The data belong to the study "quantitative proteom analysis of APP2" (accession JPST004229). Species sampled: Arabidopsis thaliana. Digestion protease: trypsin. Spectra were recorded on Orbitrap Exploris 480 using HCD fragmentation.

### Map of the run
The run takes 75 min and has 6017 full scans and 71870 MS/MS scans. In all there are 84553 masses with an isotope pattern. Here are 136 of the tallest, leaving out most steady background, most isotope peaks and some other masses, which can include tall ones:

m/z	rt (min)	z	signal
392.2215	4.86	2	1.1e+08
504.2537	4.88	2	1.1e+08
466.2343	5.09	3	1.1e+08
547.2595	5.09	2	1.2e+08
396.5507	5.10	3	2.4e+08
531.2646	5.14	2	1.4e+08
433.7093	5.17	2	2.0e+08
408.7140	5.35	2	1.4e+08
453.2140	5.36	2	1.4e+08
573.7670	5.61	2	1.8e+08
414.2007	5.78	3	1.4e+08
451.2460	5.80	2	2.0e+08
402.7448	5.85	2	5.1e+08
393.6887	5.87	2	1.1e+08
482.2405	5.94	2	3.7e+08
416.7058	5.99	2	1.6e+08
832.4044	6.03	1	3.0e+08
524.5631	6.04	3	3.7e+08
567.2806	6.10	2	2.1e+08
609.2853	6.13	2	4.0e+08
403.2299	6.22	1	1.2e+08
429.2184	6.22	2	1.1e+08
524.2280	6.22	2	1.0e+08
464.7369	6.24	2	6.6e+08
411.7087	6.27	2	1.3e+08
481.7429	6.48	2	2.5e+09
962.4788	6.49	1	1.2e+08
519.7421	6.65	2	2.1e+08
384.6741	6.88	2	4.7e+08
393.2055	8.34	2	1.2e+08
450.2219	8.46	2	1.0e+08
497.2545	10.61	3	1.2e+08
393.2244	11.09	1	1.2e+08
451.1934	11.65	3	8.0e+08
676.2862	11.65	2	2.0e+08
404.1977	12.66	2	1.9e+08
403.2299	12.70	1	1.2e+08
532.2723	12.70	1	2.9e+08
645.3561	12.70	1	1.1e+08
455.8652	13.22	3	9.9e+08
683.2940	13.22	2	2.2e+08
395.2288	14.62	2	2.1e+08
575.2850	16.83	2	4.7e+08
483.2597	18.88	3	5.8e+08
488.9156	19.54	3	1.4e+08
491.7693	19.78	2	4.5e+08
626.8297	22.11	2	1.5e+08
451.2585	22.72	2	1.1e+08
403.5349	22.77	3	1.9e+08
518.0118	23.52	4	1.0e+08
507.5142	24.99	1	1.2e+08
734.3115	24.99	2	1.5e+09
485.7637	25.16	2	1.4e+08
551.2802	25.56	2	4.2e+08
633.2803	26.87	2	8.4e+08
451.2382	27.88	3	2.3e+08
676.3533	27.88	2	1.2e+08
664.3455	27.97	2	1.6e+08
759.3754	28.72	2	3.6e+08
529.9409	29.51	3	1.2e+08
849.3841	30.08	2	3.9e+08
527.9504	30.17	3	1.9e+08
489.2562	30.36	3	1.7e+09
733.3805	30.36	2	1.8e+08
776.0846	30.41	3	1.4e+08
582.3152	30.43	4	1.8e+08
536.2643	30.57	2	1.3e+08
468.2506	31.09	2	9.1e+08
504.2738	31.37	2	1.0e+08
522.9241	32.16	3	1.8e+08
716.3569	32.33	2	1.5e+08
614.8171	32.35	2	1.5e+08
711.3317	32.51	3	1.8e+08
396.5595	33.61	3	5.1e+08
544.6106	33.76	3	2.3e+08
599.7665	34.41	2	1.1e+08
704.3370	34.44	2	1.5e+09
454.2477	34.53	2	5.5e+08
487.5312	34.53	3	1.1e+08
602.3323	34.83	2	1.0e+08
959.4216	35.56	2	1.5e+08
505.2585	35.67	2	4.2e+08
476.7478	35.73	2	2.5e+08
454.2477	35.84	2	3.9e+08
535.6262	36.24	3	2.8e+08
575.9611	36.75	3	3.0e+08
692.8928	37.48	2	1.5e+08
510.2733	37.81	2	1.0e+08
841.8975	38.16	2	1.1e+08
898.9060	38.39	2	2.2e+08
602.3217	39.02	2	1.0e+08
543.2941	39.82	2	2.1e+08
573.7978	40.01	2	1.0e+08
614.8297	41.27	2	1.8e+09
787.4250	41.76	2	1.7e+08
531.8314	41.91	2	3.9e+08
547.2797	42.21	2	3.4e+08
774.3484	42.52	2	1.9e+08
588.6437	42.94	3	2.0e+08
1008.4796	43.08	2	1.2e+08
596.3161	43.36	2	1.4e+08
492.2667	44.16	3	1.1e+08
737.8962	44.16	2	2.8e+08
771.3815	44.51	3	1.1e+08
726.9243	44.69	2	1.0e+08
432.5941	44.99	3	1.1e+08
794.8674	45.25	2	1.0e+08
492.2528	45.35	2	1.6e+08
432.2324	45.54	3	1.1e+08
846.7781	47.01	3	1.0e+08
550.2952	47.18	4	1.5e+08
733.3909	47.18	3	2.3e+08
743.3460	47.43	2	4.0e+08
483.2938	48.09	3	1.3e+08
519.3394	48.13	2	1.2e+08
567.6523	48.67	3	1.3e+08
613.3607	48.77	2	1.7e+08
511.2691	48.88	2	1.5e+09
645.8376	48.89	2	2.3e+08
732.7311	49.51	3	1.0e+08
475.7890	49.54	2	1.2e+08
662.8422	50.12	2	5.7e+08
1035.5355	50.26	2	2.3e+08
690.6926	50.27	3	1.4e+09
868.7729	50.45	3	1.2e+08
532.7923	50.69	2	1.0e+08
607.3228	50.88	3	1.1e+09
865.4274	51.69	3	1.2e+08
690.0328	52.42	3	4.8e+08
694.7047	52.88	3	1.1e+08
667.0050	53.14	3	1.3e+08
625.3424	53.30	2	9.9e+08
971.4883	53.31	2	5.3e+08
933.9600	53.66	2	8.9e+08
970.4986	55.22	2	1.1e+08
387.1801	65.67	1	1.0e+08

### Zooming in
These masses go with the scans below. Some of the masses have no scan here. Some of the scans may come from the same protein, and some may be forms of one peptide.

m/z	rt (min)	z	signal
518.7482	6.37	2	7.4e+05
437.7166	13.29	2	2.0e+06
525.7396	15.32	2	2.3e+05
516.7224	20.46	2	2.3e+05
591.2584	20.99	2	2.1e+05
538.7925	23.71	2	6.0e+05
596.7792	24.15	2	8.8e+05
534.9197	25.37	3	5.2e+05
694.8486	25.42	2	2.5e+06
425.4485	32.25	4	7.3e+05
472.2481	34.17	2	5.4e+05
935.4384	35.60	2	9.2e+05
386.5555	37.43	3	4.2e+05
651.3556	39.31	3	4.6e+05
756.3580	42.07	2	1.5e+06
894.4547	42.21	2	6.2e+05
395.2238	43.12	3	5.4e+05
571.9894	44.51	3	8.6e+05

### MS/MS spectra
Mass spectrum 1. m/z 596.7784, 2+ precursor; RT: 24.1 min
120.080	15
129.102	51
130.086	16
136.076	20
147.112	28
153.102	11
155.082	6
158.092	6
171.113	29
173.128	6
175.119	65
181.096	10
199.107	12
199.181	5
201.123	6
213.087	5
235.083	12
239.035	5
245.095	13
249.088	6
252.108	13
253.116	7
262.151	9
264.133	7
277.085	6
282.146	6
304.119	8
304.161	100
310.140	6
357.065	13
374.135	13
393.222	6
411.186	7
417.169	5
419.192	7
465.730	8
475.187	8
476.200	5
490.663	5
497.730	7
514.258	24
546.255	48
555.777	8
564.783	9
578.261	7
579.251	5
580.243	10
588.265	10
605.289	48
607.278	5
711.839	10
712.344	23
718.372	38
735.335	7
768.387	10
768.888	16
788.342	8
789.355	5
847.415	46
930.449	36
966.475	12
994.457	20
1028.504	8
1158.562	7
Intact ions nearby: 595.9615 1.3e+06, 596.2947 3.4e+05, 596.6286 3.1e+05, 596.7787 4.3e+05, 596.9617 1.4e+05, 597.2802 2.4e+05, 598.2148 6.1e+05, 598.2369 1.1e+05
Proposed peptide: TPM[Oxidation]EISVDER
ID confidence: 0.99
Source protein: Pullulanase 1, chloroplastic (PU1, Q8GTR4)
What each peak is:
m/z 158.092: y1-NH3+
m/z 171.113: a2+
m/z 173.128: int IS-CO
m/z 175.119: y1+
m/z 181.096: b2-H2O+
m/z 199.107: b2+
m/z 201.123: int IS
m/z 245.095: int PM[Oxidation]
m/z 277.085: int M[Oxidation]E
m/z 282.146: b3-CH4SO+
m/z 304.161: y2+
m/z 374.135: int PM[Oxidation]E
m/z 411.186: b4-CH4SO+
m/z 419.192: y3+
m/z 465.730: y8-CH4SO++
m/z 475.187: b4+
m/z 497.730: y8++
m/z 514.258: y9-CH4SO++
m/z 546.255: y9++
m/z 564.783: parent-CH4SO++
m/z 588.265: b5+
m/z 605.289: y5+
m/z 718.372: y6+
m/z 847.415: y7+
m/z 930.449: y8-CH4SO+
m/z 994.457: y8+

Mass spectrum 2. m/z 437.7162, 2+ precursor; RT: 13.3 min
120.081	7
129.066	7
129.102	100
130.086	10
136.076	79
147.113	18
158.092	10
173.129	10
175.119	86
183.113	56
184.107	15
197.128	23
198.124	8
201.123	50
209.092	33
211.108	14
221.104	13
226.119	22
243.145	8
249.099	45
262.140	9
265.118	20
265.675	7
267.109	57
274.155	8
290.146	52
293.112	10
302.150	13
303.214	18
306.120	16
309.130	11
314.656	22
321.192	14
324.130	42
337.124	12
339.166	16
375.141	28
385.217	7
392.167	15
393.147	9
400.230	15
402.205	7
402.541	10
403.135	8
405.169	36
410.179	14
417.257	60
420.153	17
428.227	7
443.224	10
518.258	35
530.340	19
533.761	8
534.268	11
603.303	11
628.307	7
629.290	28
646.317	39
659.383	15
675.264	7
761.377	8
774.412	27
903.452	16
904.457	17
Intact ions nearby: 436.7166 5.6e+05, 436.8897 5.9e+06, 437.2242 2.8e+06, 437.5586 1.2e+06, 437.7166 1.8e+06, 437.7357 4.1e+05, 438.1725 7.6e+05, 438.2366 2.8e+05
Proposed peptide: EVQIDDR
ID confidence: 0.99
Source protein: Ras-related protein RABG3c (RABG3C, Q9LW76) (or a close relative)
What each peak is:
m/z 158.092: y1-NH3+
m/z 175.119: y1+
m/z 201.123: a2+
m/z 211.108: b2-H2O+
m/z 290.146: y2+
m/z 314.656: y5-H2O++
m/z 339.166: b3-H2O+
m/z 405.169: y3+
m/z 518.258: y4+
m/z 628.307: y5-H2O+
m/z 629.290: y5-NH3+
m/z 646.317: y5+
Probable second peptide in the scan: NKYEDEINKR [z=3] - b2+ 243.145, y2+ 303.214, y3+ 417.257, y4+ 530.340, y5+ 659.383, y6+ 774.412, y7+ 903.452

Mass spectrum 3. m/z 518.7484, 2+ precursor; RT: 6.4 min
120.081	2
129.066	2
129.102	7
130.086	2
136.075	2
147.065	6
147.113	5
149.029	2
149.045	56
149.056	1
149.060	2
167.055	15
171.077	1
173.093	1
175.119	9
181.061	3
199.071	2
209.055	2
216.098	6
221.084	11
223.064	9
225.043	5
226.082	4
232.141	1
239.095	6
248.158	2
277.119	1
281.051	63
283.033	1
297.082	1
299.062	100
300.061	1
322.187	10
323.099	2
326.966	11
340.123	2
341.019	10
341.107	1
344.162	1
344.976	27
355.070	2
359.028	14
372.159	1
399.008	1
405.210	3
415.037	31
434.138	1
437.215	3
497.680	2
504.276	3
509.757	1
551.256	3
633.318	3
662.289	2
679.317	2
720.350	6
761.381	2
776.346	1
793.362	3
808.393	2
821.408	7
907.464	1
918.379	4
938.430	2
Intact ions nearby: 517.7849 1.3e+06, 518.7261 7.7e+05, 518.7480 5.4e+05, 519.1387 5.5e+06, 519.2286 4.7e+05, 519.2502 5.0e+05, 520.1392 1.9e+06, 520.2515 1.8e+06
Proposed peptide: TNTSEVTER
ID confidence: 0.90
Source protein: Acyl carrier protein 3, mitochondrial (MTACP2, Q9FGJ4)
What each peak is:
m/z 175.119: y1+
m/z 199.071: b2-NH3+
m/z 216.098: b2+
m/z 405.210: y3+
m/z 504.276: y4+
m/z 633.318: y5+
m/z 720.350: y6+
m/z 821.408: y7+
Probable second peptide in the scan: ENNQNDFR [z=2] - y2+ 322.187, y3+ 437.215, y4+ 551.256, y5+ 679.317, y6+ 793.362

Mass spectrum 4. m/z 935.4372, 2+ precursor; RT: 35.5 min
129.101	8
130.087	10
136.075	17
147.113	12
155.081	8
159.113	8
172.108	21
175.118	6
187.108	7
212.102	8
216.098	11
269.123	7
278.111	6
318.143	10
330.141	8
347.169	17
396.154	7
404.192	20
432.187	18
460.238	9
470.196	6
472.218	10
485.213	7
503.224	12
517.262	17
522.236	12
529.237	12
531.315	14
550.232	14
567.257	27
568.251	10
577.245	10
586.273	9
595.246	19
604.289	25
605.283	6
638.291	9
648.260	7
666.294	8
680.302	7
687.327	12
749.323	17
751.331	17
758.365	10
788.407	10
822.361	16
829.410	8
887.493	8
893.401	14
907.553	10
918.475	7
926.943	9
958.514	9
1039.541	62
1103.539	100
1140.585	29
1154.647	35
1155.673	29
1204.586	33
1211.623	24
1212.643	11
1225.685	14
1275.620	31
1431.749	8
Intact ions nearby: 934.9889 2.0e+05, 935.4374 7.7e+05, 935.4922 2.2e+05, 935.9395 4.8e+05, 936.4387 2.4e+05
Proposed peptide: YGGPGYATPLAAM[Oxidation]SGPSEK
ID confidence: 0.99
Source protein: Selenium-binding protein 1 (SBP1, O23264)
What each peak is:
m/z 129.101: y1-H2O+
m/z 130.087: y1-NH3+
m/z 136.075: Imm-Y
m/z 147.113: y1+
m/z 155.081: int GP
m/z 212.102: int GGP
m/z 269.123: int GGPG
m/z 278.111: b3+
m/z 318.143: int PGY
m/z 404.192: a5+
m/z 432.187: b5+
m/z 460.238: y4+
m/z 517.262: y5+
m/z 567.257: a6+
m/z 577.245: b6-H2O+
m/z 595.246: b6+
m/z 604.289: y6+
m/z 638.291: a7+
m/z 666.294: b7+
m/z 687.327: y7-CH4SO+
m/z 749.323: b8-H2O+
m/z 751.331: y7+
m/z 758.365: y8-CH4SO+
m/z 822.361: y8+
m/z 893.401: y9+
m/z 1039.541: y11-CH4SO+
m/z 1103.539: y11+
m/z 1140.585: y12-CH4SO+
m/z 1204.586: y12+
m/z 1211.623: y13-CH4SO+
m/z 1275.620: y13+

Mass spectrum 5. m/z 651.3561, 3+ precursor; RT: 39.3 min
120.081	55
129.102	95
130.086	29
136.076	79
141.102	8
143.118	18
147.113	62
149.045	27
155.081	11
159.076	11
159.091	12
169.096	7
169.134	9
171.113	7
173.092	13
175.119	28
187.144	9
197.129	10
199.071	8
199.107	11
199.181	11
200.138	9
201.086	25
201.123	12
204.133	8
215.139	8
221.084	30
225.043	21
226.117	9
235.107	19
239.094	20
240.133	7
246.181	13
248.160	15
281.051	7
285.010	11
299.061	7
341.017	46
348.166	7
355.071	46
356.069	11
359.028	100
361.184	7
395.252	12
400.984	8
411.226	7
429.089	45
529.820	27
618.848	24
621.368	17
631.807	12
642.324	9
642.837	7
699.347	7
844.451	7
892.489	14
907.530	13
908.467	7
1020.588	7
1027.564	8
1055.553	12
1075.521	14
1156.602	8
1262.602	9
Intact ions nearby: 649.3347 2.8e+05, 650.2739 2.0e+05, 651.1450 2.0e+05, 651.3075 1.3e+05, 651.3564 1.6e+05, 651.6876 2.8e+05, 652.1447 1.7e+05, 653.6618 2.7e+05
Proposed peptide: KLELHPVQVM[Oxidation]SADEIVK
ID confidence: 0.60
Source protein: Pullulanase 1, chloroplastic (PU1, Q8GTR4), if the peptide is right
What each peak is:
m/z 129.102: y1-H2O+
m/z 130.086: y1-NH3+
m/z 147.113: y1+
m/z 246.181: y2+
m/z 621.368: b5+

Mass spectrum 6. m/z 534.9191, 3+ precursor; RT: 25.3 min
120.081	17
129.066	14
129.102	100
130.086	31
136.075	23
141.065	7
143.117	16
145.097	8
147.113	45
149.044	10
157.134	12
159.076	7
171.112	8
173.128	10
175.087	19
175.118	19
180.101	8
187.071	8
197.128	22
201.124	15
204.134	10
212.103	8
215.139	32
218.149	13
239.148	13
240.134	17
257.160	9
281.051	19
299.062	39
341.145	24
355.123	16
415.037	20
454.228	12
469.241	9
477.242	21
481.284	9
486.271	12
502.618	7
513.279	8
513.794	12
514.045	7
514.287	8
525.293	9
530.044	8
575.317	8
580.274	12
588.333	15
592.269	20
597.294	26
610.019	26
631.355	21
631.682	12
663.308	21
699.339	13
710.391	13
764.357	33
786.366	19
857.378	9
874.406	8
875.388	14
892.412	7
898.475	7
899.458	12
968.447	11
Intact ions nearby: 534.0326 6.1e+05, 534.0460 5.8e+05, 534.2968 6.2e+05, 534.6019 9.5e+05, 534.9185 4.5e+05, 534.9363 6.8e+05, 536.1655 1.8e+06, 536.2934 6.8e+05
Proposed peptide: EGADAIM[Oxidation]LSGETAHGK
ID confidence: 0.90
Source protein: Plastidial pyruvate kinase 3, chloroplastic (PKP3, Q93Z53)
What each peak is:
m/z 129.102: y1-H2O+
m/z 130.086: y1-NH3+
m/z 147.113: y1+
m/z 159.076: a2+
m/z 187.071: b2+
m/z 204.134: y2+
m/z 355.123: b4-H2O+
m/z 513.279: y5+
m/z 699.339: y7+
m/z 786.366: y8+
m/z 899.458: y9+

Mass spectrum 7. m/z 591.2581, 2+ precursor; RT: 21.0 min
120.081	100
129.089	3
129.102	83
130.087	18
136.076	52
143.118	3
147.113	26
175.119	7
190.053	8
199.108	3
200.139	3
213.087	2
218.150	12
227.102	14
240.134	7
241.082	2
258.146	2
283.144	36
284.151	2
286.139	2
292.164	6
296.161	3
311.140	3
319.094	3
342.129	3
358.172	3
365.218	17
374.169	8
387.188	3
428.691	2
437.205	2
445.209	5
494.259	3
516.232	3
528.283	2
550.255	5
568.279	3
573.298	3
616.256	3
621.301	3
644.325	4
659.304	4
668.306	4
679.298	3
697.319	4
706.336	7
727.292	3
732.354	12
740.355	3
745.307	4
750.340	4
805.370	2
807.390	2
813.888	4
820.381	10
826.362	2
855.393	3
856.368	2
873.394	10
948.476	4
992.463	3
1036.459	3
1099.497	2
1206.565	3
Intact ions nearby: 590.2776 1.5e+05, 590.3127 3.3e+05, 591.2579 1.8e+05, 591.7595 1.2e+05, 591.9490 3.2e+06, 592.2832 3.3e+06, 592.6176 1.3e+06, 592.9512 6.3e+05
Proposed peptide: [Acetyl]-M[Oxidation]ELESTSNGR
ID confidence: 0.90
Source protein: ABC transporter G family member 12 (ABCG12, Q9C8K2)
What each peak is:
m/z 175.119: y1+
m/z 190.053: b1+
m/z 319.094: b2+
m/z 621.301: y6+
m/z 750.340: y7+
m/z 992.463: y9+

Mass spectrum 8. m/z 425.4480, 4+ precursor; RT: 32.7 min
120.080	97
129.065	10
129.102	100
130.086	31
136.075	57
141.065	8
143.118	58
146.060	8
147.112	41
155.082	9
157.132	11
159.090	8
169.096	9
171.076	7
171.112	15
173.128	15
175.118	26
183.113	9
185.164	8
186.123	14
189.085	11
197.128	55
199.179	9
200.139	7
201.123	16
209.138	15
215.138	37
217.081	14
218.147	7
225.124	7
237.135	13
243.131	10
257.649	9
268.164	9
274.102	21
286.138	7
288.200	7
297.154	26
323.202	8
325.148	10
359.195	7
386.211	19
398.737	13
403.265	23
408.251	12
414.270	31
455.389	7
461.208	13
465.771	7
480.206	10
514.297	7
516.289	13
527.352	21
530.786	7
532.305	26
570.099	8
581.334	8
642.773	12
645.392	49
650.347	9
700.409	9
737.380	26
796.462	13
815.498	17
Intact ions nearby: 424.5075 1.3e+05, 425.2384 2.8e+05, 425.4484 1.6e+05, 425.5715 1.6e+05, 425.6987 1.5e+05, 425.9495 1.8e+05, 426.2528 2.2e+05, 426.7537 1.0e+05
Proposed peptide: unassigned

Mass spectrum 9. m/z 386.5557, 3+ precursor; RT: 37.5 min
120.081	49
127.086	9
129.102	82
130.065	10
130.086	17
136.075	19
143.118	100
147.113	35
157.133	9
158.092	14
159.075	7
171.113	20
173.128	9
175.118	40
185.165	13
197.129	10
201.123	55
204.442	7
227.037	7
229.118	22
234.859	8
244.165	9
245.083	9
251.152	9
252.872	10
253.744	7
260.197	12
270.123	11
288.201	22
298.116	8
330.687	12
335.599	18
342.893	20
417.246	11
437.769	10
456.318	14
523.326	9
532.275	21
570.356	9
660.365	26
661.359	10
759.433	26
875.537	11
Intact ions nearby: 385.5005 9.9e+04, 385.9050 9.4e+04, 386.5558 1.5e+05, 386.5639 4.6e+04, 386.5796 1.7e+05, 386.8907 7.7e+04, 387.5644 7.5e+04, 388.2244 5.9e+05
Proposed peptide: GLDIVKDELR
ID confidence: 0.99
Source protein: Mitochondrial import inner membrane translocase subunit TIM44-2 (TIM44-2, Q5XF06)
What each peak is:
m/z 143.118: a2+
m/z 158.092: y1-NH3+
m/z 171.113: b2+
m/z 175.118: y1+
m/z 288.201: y2+
m/z 330.687: y5++
m/z 417.246: y3+
m/z 532.275: y4+
m/z 660.365: y5+
m/z 759.433: y6+

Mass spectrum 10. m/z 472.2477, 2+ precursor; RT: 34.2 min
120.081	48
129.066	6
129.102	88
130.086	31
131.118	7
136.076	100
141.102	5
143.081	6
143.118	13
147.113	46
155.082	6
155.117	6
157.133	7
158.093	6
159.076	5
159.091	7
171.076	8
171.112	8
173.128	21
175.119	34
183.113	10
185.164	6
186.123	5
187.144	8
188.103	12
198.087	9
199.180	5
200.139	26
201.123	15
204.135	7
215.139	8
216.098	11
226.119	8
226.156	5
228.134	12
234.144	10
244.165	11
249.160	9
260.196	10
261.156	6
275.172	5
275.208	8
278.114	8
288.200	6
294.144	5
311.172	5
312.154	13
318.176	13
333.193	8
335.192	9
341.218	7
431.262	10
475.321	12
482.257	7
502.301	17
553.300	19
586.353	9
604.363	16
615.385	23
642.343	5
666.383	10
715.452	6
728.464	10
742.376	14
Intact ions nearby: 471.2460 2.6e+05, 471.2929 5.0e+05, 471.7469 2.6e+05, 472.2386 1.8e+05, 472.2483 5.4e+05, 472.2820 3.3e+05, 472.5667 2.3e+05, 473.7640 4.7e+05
Proposed peptide: GGYLAFTSK
ID confidence: 0.99
Source protein: Pullulanase 1, chloroplastic (PU1, Q8GTR4)
What each peak is:
m/z 120.081: Imm-F
m/z 129.102: y1-H2O+
m/z 130.086: y1-NH3+
m/z 136.076: Imm-Y
m/z 147.113: y1+
m/z 234.144: y2+
m/z 278.114: b3+
m/z 335.192: y3+
m/z 482.257: y4+
m/z 553.300: y5+
m/z 666.383: y6+
Probable second peptide in the scan: NTILALGGGK [z=2] - y2+ 204.135, b2+ 216.098, y3+ 261.156, y4+ 318.176, y5+ 431.262, y6+ 502.301, y7+ 615.385, y8+ 728.464

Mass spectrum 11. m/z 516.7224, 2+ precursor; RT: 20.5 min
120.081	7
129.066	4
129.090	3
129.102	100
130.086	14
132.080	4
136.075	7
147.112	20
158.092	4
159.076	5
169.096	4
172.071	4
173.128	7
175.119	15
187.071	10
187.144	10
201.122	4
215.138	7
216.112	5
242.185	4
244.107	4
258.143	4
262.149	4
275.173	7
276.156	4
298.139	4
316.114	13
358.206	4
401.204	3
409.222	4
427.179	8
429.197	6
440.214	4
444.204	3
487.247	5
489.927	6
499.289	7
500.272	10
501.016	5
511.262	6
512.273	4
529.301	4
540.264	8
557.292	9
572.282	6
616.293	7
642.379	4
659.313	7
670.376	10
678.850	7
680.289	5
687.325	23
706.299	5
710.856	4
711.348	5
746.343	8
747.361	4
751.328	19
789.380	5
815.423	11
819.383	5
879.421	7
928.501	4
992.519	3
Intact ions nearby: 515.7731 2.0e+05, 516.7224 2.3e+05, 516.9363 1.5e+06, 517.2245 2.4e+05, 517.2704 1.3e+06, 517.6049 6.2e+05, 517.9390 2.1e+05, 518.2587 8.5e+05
Proposed peptide: GGGDSSYFSR
ID confidence: 0.90
Source protein: beta-galactosidase (AT9943_LOCUS13609, A0A7G2EWN3)
What each peak is:
m/z 120.081: Imm-F
m/z 136.075: Imm-Y
m/z 158.092: y1-NH3+
m/z 172.071: b3+
m/z 175.119: y1+
m/z 262.149: y2+
m/z 409.222: y3+
m/z 572.282: y4+
m/z 659.313: y5+
m/z 746.343: y6+

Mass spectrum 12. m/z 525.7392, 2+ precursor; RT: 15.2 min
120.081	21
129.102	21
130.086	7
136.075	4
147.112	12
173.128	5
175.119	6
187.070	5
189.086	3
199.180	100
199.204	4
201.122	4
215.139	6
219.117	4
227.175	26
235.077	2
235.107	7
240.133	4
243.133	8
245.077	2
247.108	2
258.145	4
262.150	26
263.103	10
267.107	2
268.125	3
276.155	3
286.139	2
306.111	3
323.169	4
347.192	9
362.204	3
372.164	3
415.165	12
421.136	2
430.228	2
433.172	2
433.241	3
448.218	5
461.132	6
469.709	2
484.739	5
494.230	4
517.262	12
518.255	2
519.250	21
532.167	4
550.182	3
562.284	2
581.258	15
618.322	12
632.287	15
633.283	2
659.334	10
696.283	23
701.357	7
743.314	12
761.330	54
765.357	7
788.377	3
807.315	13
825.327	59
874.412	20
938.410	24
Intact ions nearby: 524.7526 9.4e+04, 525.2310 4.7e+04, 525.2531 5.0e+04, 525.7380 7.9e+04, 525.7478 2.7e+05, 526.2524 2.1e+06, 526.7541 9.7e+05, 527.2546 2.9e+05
Proposed peptide: FDEPEASQK
ID confidence: 0.90
Source protein: La protein 1 (LA1, Q93ZV7)
What each peak is:
m/z 120.081: Imm-F
m/z 129.102: y1-H2O+
m/z 130.086: y1-NH3+
m/z 147.112: y1+
m/z 235.107: a2+
m/z 258.145: y2-NH3+
m/z 263.103: b2+
m/z 362.204: y3+
m/z 433.241: y4+
m/z 562.284: y5+
m/z 659.334: y6+
m/z 788.377: y7+
Probable second peptide in the scan: LLEDSM[Oxidation]AEK [z=2] - b2+ 227.175, y2+ 276.155, y3+ 347.192, y4+ 494.230, y5+ 581.258, y6+ 696.283, y7+ 825.327, y8+ 938.410

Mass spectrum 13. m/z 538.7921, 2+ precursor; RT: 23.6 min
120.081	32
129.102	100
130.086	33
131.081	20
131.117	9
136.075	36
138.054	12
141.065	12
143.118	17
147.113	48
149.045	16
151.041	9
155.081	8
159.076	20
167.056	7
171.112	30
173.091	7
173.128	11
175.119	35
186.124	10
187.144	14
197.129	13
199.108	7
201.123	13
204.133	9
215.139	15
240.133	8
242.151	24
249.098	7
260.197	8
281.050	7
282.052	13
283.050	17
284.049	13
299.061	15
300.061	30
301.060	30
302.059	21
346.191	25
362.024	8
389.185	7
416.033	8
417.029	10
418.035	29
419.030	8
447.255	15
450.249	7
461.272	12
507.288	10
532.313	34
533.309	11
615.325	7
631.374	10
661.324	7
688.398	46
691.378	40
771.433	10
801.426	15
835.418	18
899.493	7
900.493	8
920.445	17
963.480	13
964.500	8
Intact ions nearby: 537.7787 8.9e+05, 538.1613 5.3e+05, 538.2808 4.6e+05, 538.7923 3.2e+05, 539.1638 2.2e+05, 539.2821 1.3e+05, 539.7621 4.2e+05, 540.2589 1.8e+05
Proposed peptide: LGAM[Oxidation]GVAGGSIK
ID confidence: 0.99
Source protein: Acyl-coenzyme A oxidase 4, peroxisomal (ACX4, Q96329)
What each peak is:
m/z 129.102: y1-H2O+
m/z 130.086: y1-NH3+
m/z 143.118: a2+
m/z 147.113: y1+
m/z 171.112: b2+
m/z 242.151: b3+
m/z 260.197: y2+
m/z 389.185: b4+
m/z 461.272: y5+
m/z 532.313: y6+
m/z 631.374: y7+
m/z 688.398: y8+
m/z 771.433: y9-CH4SO+
m/z 899.493: y11-CH4SO+
m/z 963.480: y11+

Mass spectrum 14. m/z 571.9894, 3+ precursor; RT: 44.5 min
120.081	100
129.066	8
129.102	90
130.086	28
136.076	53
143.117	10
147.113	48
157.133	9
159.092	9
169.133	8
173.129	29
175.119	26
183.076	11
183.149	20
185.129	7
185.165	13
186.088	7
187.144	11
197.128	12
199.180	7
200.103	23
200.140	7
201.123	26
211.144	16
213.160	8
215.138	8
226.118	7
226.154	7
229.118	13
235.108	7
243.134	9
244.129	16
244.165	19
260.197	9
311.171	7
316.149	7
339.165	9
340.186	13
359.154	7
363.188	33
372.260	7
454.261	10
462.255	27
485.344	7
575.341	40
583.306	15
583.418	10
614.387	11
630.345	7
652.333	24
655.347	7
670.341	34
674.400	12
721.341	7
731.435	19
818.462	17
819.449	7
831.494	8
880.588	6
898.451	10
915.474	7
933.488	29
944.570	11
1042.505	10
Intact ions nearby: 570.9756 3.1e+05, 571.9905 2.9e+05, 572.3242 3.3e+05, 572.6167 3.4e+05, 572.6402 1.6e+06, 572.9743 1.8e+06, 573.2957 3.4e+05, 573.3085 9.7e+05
Proposed peptide: QNLVFAGQELELKPK
ID confidence: 0.90
Source protein: La protein 1 (LA1, Q93ZV7)
What each peak is:
m/z 120.081: Imm-F
m/z 129.102: y1-H2O+
m/z 130.086: y1-NH3+
m/z 147.113: y1+
m/z 226.154: y2-H2O+
m/z 244.165: y2+
m/z 339.165: b3-NH3+
m/z 372.260: y3+
m/z 485.344: y4+
m/z 614.387: y5+
Probable second peptide in the scan: KDPLESIDSGVLVSEK [z=3] - b2+ 244.129, y3+ 363.188, y4+ 462.255, y5+ 575.341, b5+ 583.306, b6+ 670.341, y8+ 818.462, b8+ 898.451, y9+ 933.488, b10+ 1042.505

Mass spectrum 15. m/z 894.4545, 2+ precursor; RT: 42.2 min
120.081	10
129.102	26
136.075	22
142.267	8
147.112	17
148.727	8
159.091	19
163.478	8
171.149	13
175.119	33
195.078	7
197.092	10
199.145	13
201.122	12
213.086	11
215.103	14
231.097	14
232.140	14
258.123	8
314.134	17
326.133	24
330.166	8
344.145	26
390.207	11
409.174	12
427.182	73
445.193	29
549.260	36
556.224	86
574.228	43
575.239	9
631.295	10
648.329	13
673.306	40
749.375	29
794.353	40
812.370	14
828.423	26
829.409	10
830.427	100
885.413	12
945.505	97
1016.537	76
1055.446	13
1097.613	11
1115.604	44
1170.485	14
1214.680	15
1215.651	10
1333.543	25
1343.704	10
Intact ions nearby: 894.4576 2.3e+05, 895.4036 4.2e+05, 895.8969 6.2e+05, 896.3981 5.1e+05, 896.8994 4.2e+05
Proposed peptide: [Acetyl]-ATETEVVAPVTVSNGGSK
ID confidence: 0.99
Source protein: Selenium-binding protein 1 (SBP1, O23264)
What each peak is:
m/z 129.102: y1-H2O+
m/z 147.112: y1+
m/z 171.149: int VV-CO
m/z 197.092: b2-H2O+
m/z 199.145: int VV
m/z 201.122: int VT
m/z 213.086: int TE-H2O
m/z 215.103: b2+
m/z 231.097: int TE
m/z 326.133: b3-H2O+
m/z 330.166: int TEV
m/z 344.145: b3+
m/z 427.182: b4-H2O+
m/z 445.193: b4+
m/z 549.260: y6+
m/z 556.224: b5-H2O+
m/z 574.228: b5+
m/z 631.295: y7-NH3+
m/z 648.329: y7+
m/z 673.306: b6+
m/z 749.375: y8+
m/z 829.409: y17-NH3++
m/z 830.427: y9-H2O+
m/z 945.505: y10+
m/z 1016.537: y11+
m/z 1115.604: y12+
m/z 1214.680: y13+
m/z 1343.704: y14+

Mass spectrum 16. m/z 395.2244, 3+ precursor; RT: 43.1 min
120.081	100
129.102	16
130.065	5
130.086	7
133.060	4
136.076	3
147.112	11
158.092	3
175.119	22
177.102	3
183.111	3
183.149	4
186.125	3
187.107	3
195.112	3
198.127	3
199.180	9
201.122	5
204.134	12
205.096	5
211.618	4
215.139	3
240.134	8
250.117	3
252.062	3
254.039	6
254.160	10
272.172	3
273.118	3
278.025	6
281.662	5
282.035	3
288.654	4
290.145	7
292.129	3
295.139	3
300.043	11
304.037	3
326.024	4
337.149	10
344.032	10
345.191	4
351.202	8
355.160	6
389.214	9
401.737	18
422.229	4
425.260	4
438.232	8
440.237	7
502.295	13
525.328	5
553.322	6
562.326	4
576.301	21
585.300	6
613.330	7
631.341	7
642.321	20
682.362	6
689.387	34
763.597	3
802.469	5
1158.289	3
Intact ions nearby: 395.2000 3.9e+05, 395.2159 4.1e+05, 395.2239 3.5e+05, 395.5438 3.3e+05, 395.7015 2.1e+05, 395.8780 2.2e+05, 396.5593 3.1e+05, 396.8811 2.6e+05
Proposed peptide: RPWLELVDR
ID confidence: 0.99
Source protein: PRA1 family protein B2 (PRA1B2, Q9SIY7) (or a close relative)
What each peak is:
m/z 158.092: y1-NH3+
m/z 175.119: y1+
m/z 195.112: y3++
m/z 211.618: b3-H2O++
m/z 254.160: b2+
m/z 273.118: y2-NH3+
m/z 290.145: y2+
m/z 389.214: y3+
m/z 422.229: b3-H2O+
m/z 440.237: b3+
m/z 502.295: y4+
m/z 525.328: a4+
m/z 553.322: b4+
m/z 613.330: y5-H2O+
m/z 631.341: y5+
m/z 682.362: b5+
Probable second peptide in the scan: FGFSFGK [z=2] - y1+ 147.112, y2+ 204.134, b2+ 205.096, y3+ 351.202, y4+ 438.232, y5+ 585.300, y6+ 642.321

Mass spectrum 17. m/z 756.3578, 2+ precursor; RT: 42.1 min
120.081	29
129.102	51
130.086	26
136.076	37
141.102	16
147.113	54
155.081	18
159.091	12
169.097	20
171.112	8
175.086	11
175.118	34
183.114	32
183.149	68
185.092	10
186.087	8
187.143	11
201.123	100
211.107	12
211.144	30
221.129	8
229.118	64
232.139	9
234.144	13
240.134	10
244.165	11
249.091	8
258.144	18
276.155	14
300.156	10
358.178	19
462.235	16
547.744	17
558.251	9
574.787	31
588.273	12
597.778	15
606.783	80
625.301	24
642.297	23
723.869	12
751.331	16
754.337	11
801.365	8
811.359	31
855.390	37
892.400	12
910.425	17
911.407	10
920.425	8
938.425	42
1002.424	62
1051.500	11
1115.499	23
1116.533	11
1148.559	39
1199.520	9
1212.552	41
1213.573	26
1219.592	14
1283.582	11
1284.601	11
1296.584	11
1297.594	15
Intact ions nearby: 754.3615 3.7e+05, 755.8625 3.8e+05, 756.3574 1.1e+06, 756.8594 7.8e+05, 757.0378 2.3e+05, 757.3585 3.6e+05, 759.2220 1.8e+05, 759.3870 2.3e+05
Proposed peptide: EVAPIM[Oxidation]TEYWEK
ID confidence: 0.99
Source protein: Acyl-coenzyme A oxidase 4, peroxisomal (ACX4, Q96329)
What each peak is:
m/z 129.102: y1-H2O+
m/z 130.086: y1-NH3+
m/z 136.076: Imm-Y
m/z 141.102: int AP-CO
m/z 147.113: y1+
m/z 159.091: Imm-W
m/z 169.097: int AP
m/z 171.112: int VA
m/z 183.149: int PI-CO
m/z 201.123: a2+
m/z 211.107: b2-H2O+
m/z 211.144: int PI
m/z 229.118: b2+
m/z 249.091: int M[Oxidation]T
m/z 258.144: y2-H2O+
m/z 276.155: y2+
m/z 300.156: b3+
m/z 358.178: int PIM[Oxidation]
m/z 462.235: y3+
m/z 558.251: y8++
m/z 574.787: y9-CH4SO++
m/z 588.273: int PIM[Oxidation]TE
m/z 597.778: y9-H2O++
m/z 606.783: y9++
m/z 625.301: y4+
m/z 642.297: y10++
m/z 751.331: int PIM[Oxidation]TEY
m/z 754.337: y5+
m/z 855.390: y6+
m/z 938.425: y7-CH4SO+
m/z 1002.424: y7+
m/z 1115.499: y8+
m/z 1148.559: y9-CH4SO+
m/z 1212.552: y9+
m/z 1219.592: y10-CH4SO+
m/z 1283.582: y10+

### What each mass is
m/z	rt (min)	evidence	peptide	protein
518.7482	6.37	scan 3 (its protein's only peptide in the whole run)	TNTSEVTER	MTACP2 (rests on one peptide)
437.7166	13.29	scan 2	EVQIDDR	RABG3C (or a close relative)
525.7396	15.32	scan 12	FDEPEASQK	LA1
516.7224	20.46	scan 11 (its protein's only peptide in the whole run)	GGGDSSYFSR	beta-galactosidase (A0A7G2EWN3) (rests on one peptide)
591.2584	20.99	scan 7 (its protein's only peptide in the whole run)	[Acetyl]-M[Oxidation]ELESTSNGR	ABCG12 (rests on one peptide)
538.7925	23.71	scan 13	LGAM[Oxidation]GVAGGSIK	ACX4
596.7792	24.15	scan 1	TPM[Oxidation]EISVDER	PU1
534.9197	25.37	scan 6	EGADAIM[Oxidation]LSGETAHGK	PKP3
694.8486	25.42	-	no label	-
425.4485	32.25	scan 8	no label	-
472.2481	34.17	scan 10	GGYLAFTSK	PU1
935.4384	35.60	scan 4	YGGPGYATPLAAM[Oxidation]SGPSEK	SBP1
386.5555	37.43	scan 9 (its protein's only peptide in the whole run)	GLDIVKDELR	TIM44-2 (rests on one peptide)
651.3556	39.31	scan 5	KLELHPVQVM[Oxidation]SADEIVK (uncertain)	PU1, if the peptide is right
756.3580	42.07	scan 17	EVAPIM[Oxidation]TEYWEK	ACX4
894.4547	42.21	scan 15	[Acetyl]-ATETEVVAPVTVSNGGSK	SBP1
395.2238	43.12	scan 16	RPWLELVDR	PRA1B2 (or a close relative)
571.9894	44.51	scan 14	QNLVFAGQELELKPK	LA1

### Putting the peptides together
- Scans 1 and 10: 2 peptides of Pullulanase 1, chloroplastic (PU1, Q8GTR4). These scans cover residues 356-364 and 733-742 of its 965 residues. Scan 5 may belong here too.
- Scans 4 and 15: 2 peptides of Selenium-binding protein 1 (SBP1, O23264). These scans cover residues 2-19 and 24-42 of its 490 residues.
- Scans 12 and 14: 2 peptides of La protein 1 (LA1, Q93ZV7). These scans cover residues 177-191 and 345-353 of its 433 residues.
- Scans 13 and 17: 2 peptides of Acyl-coenzyme A oxidase 4, peroxisomal (ACX4, Q96329). These scans cover residues 73-84 and 95-106 of its 436 residues.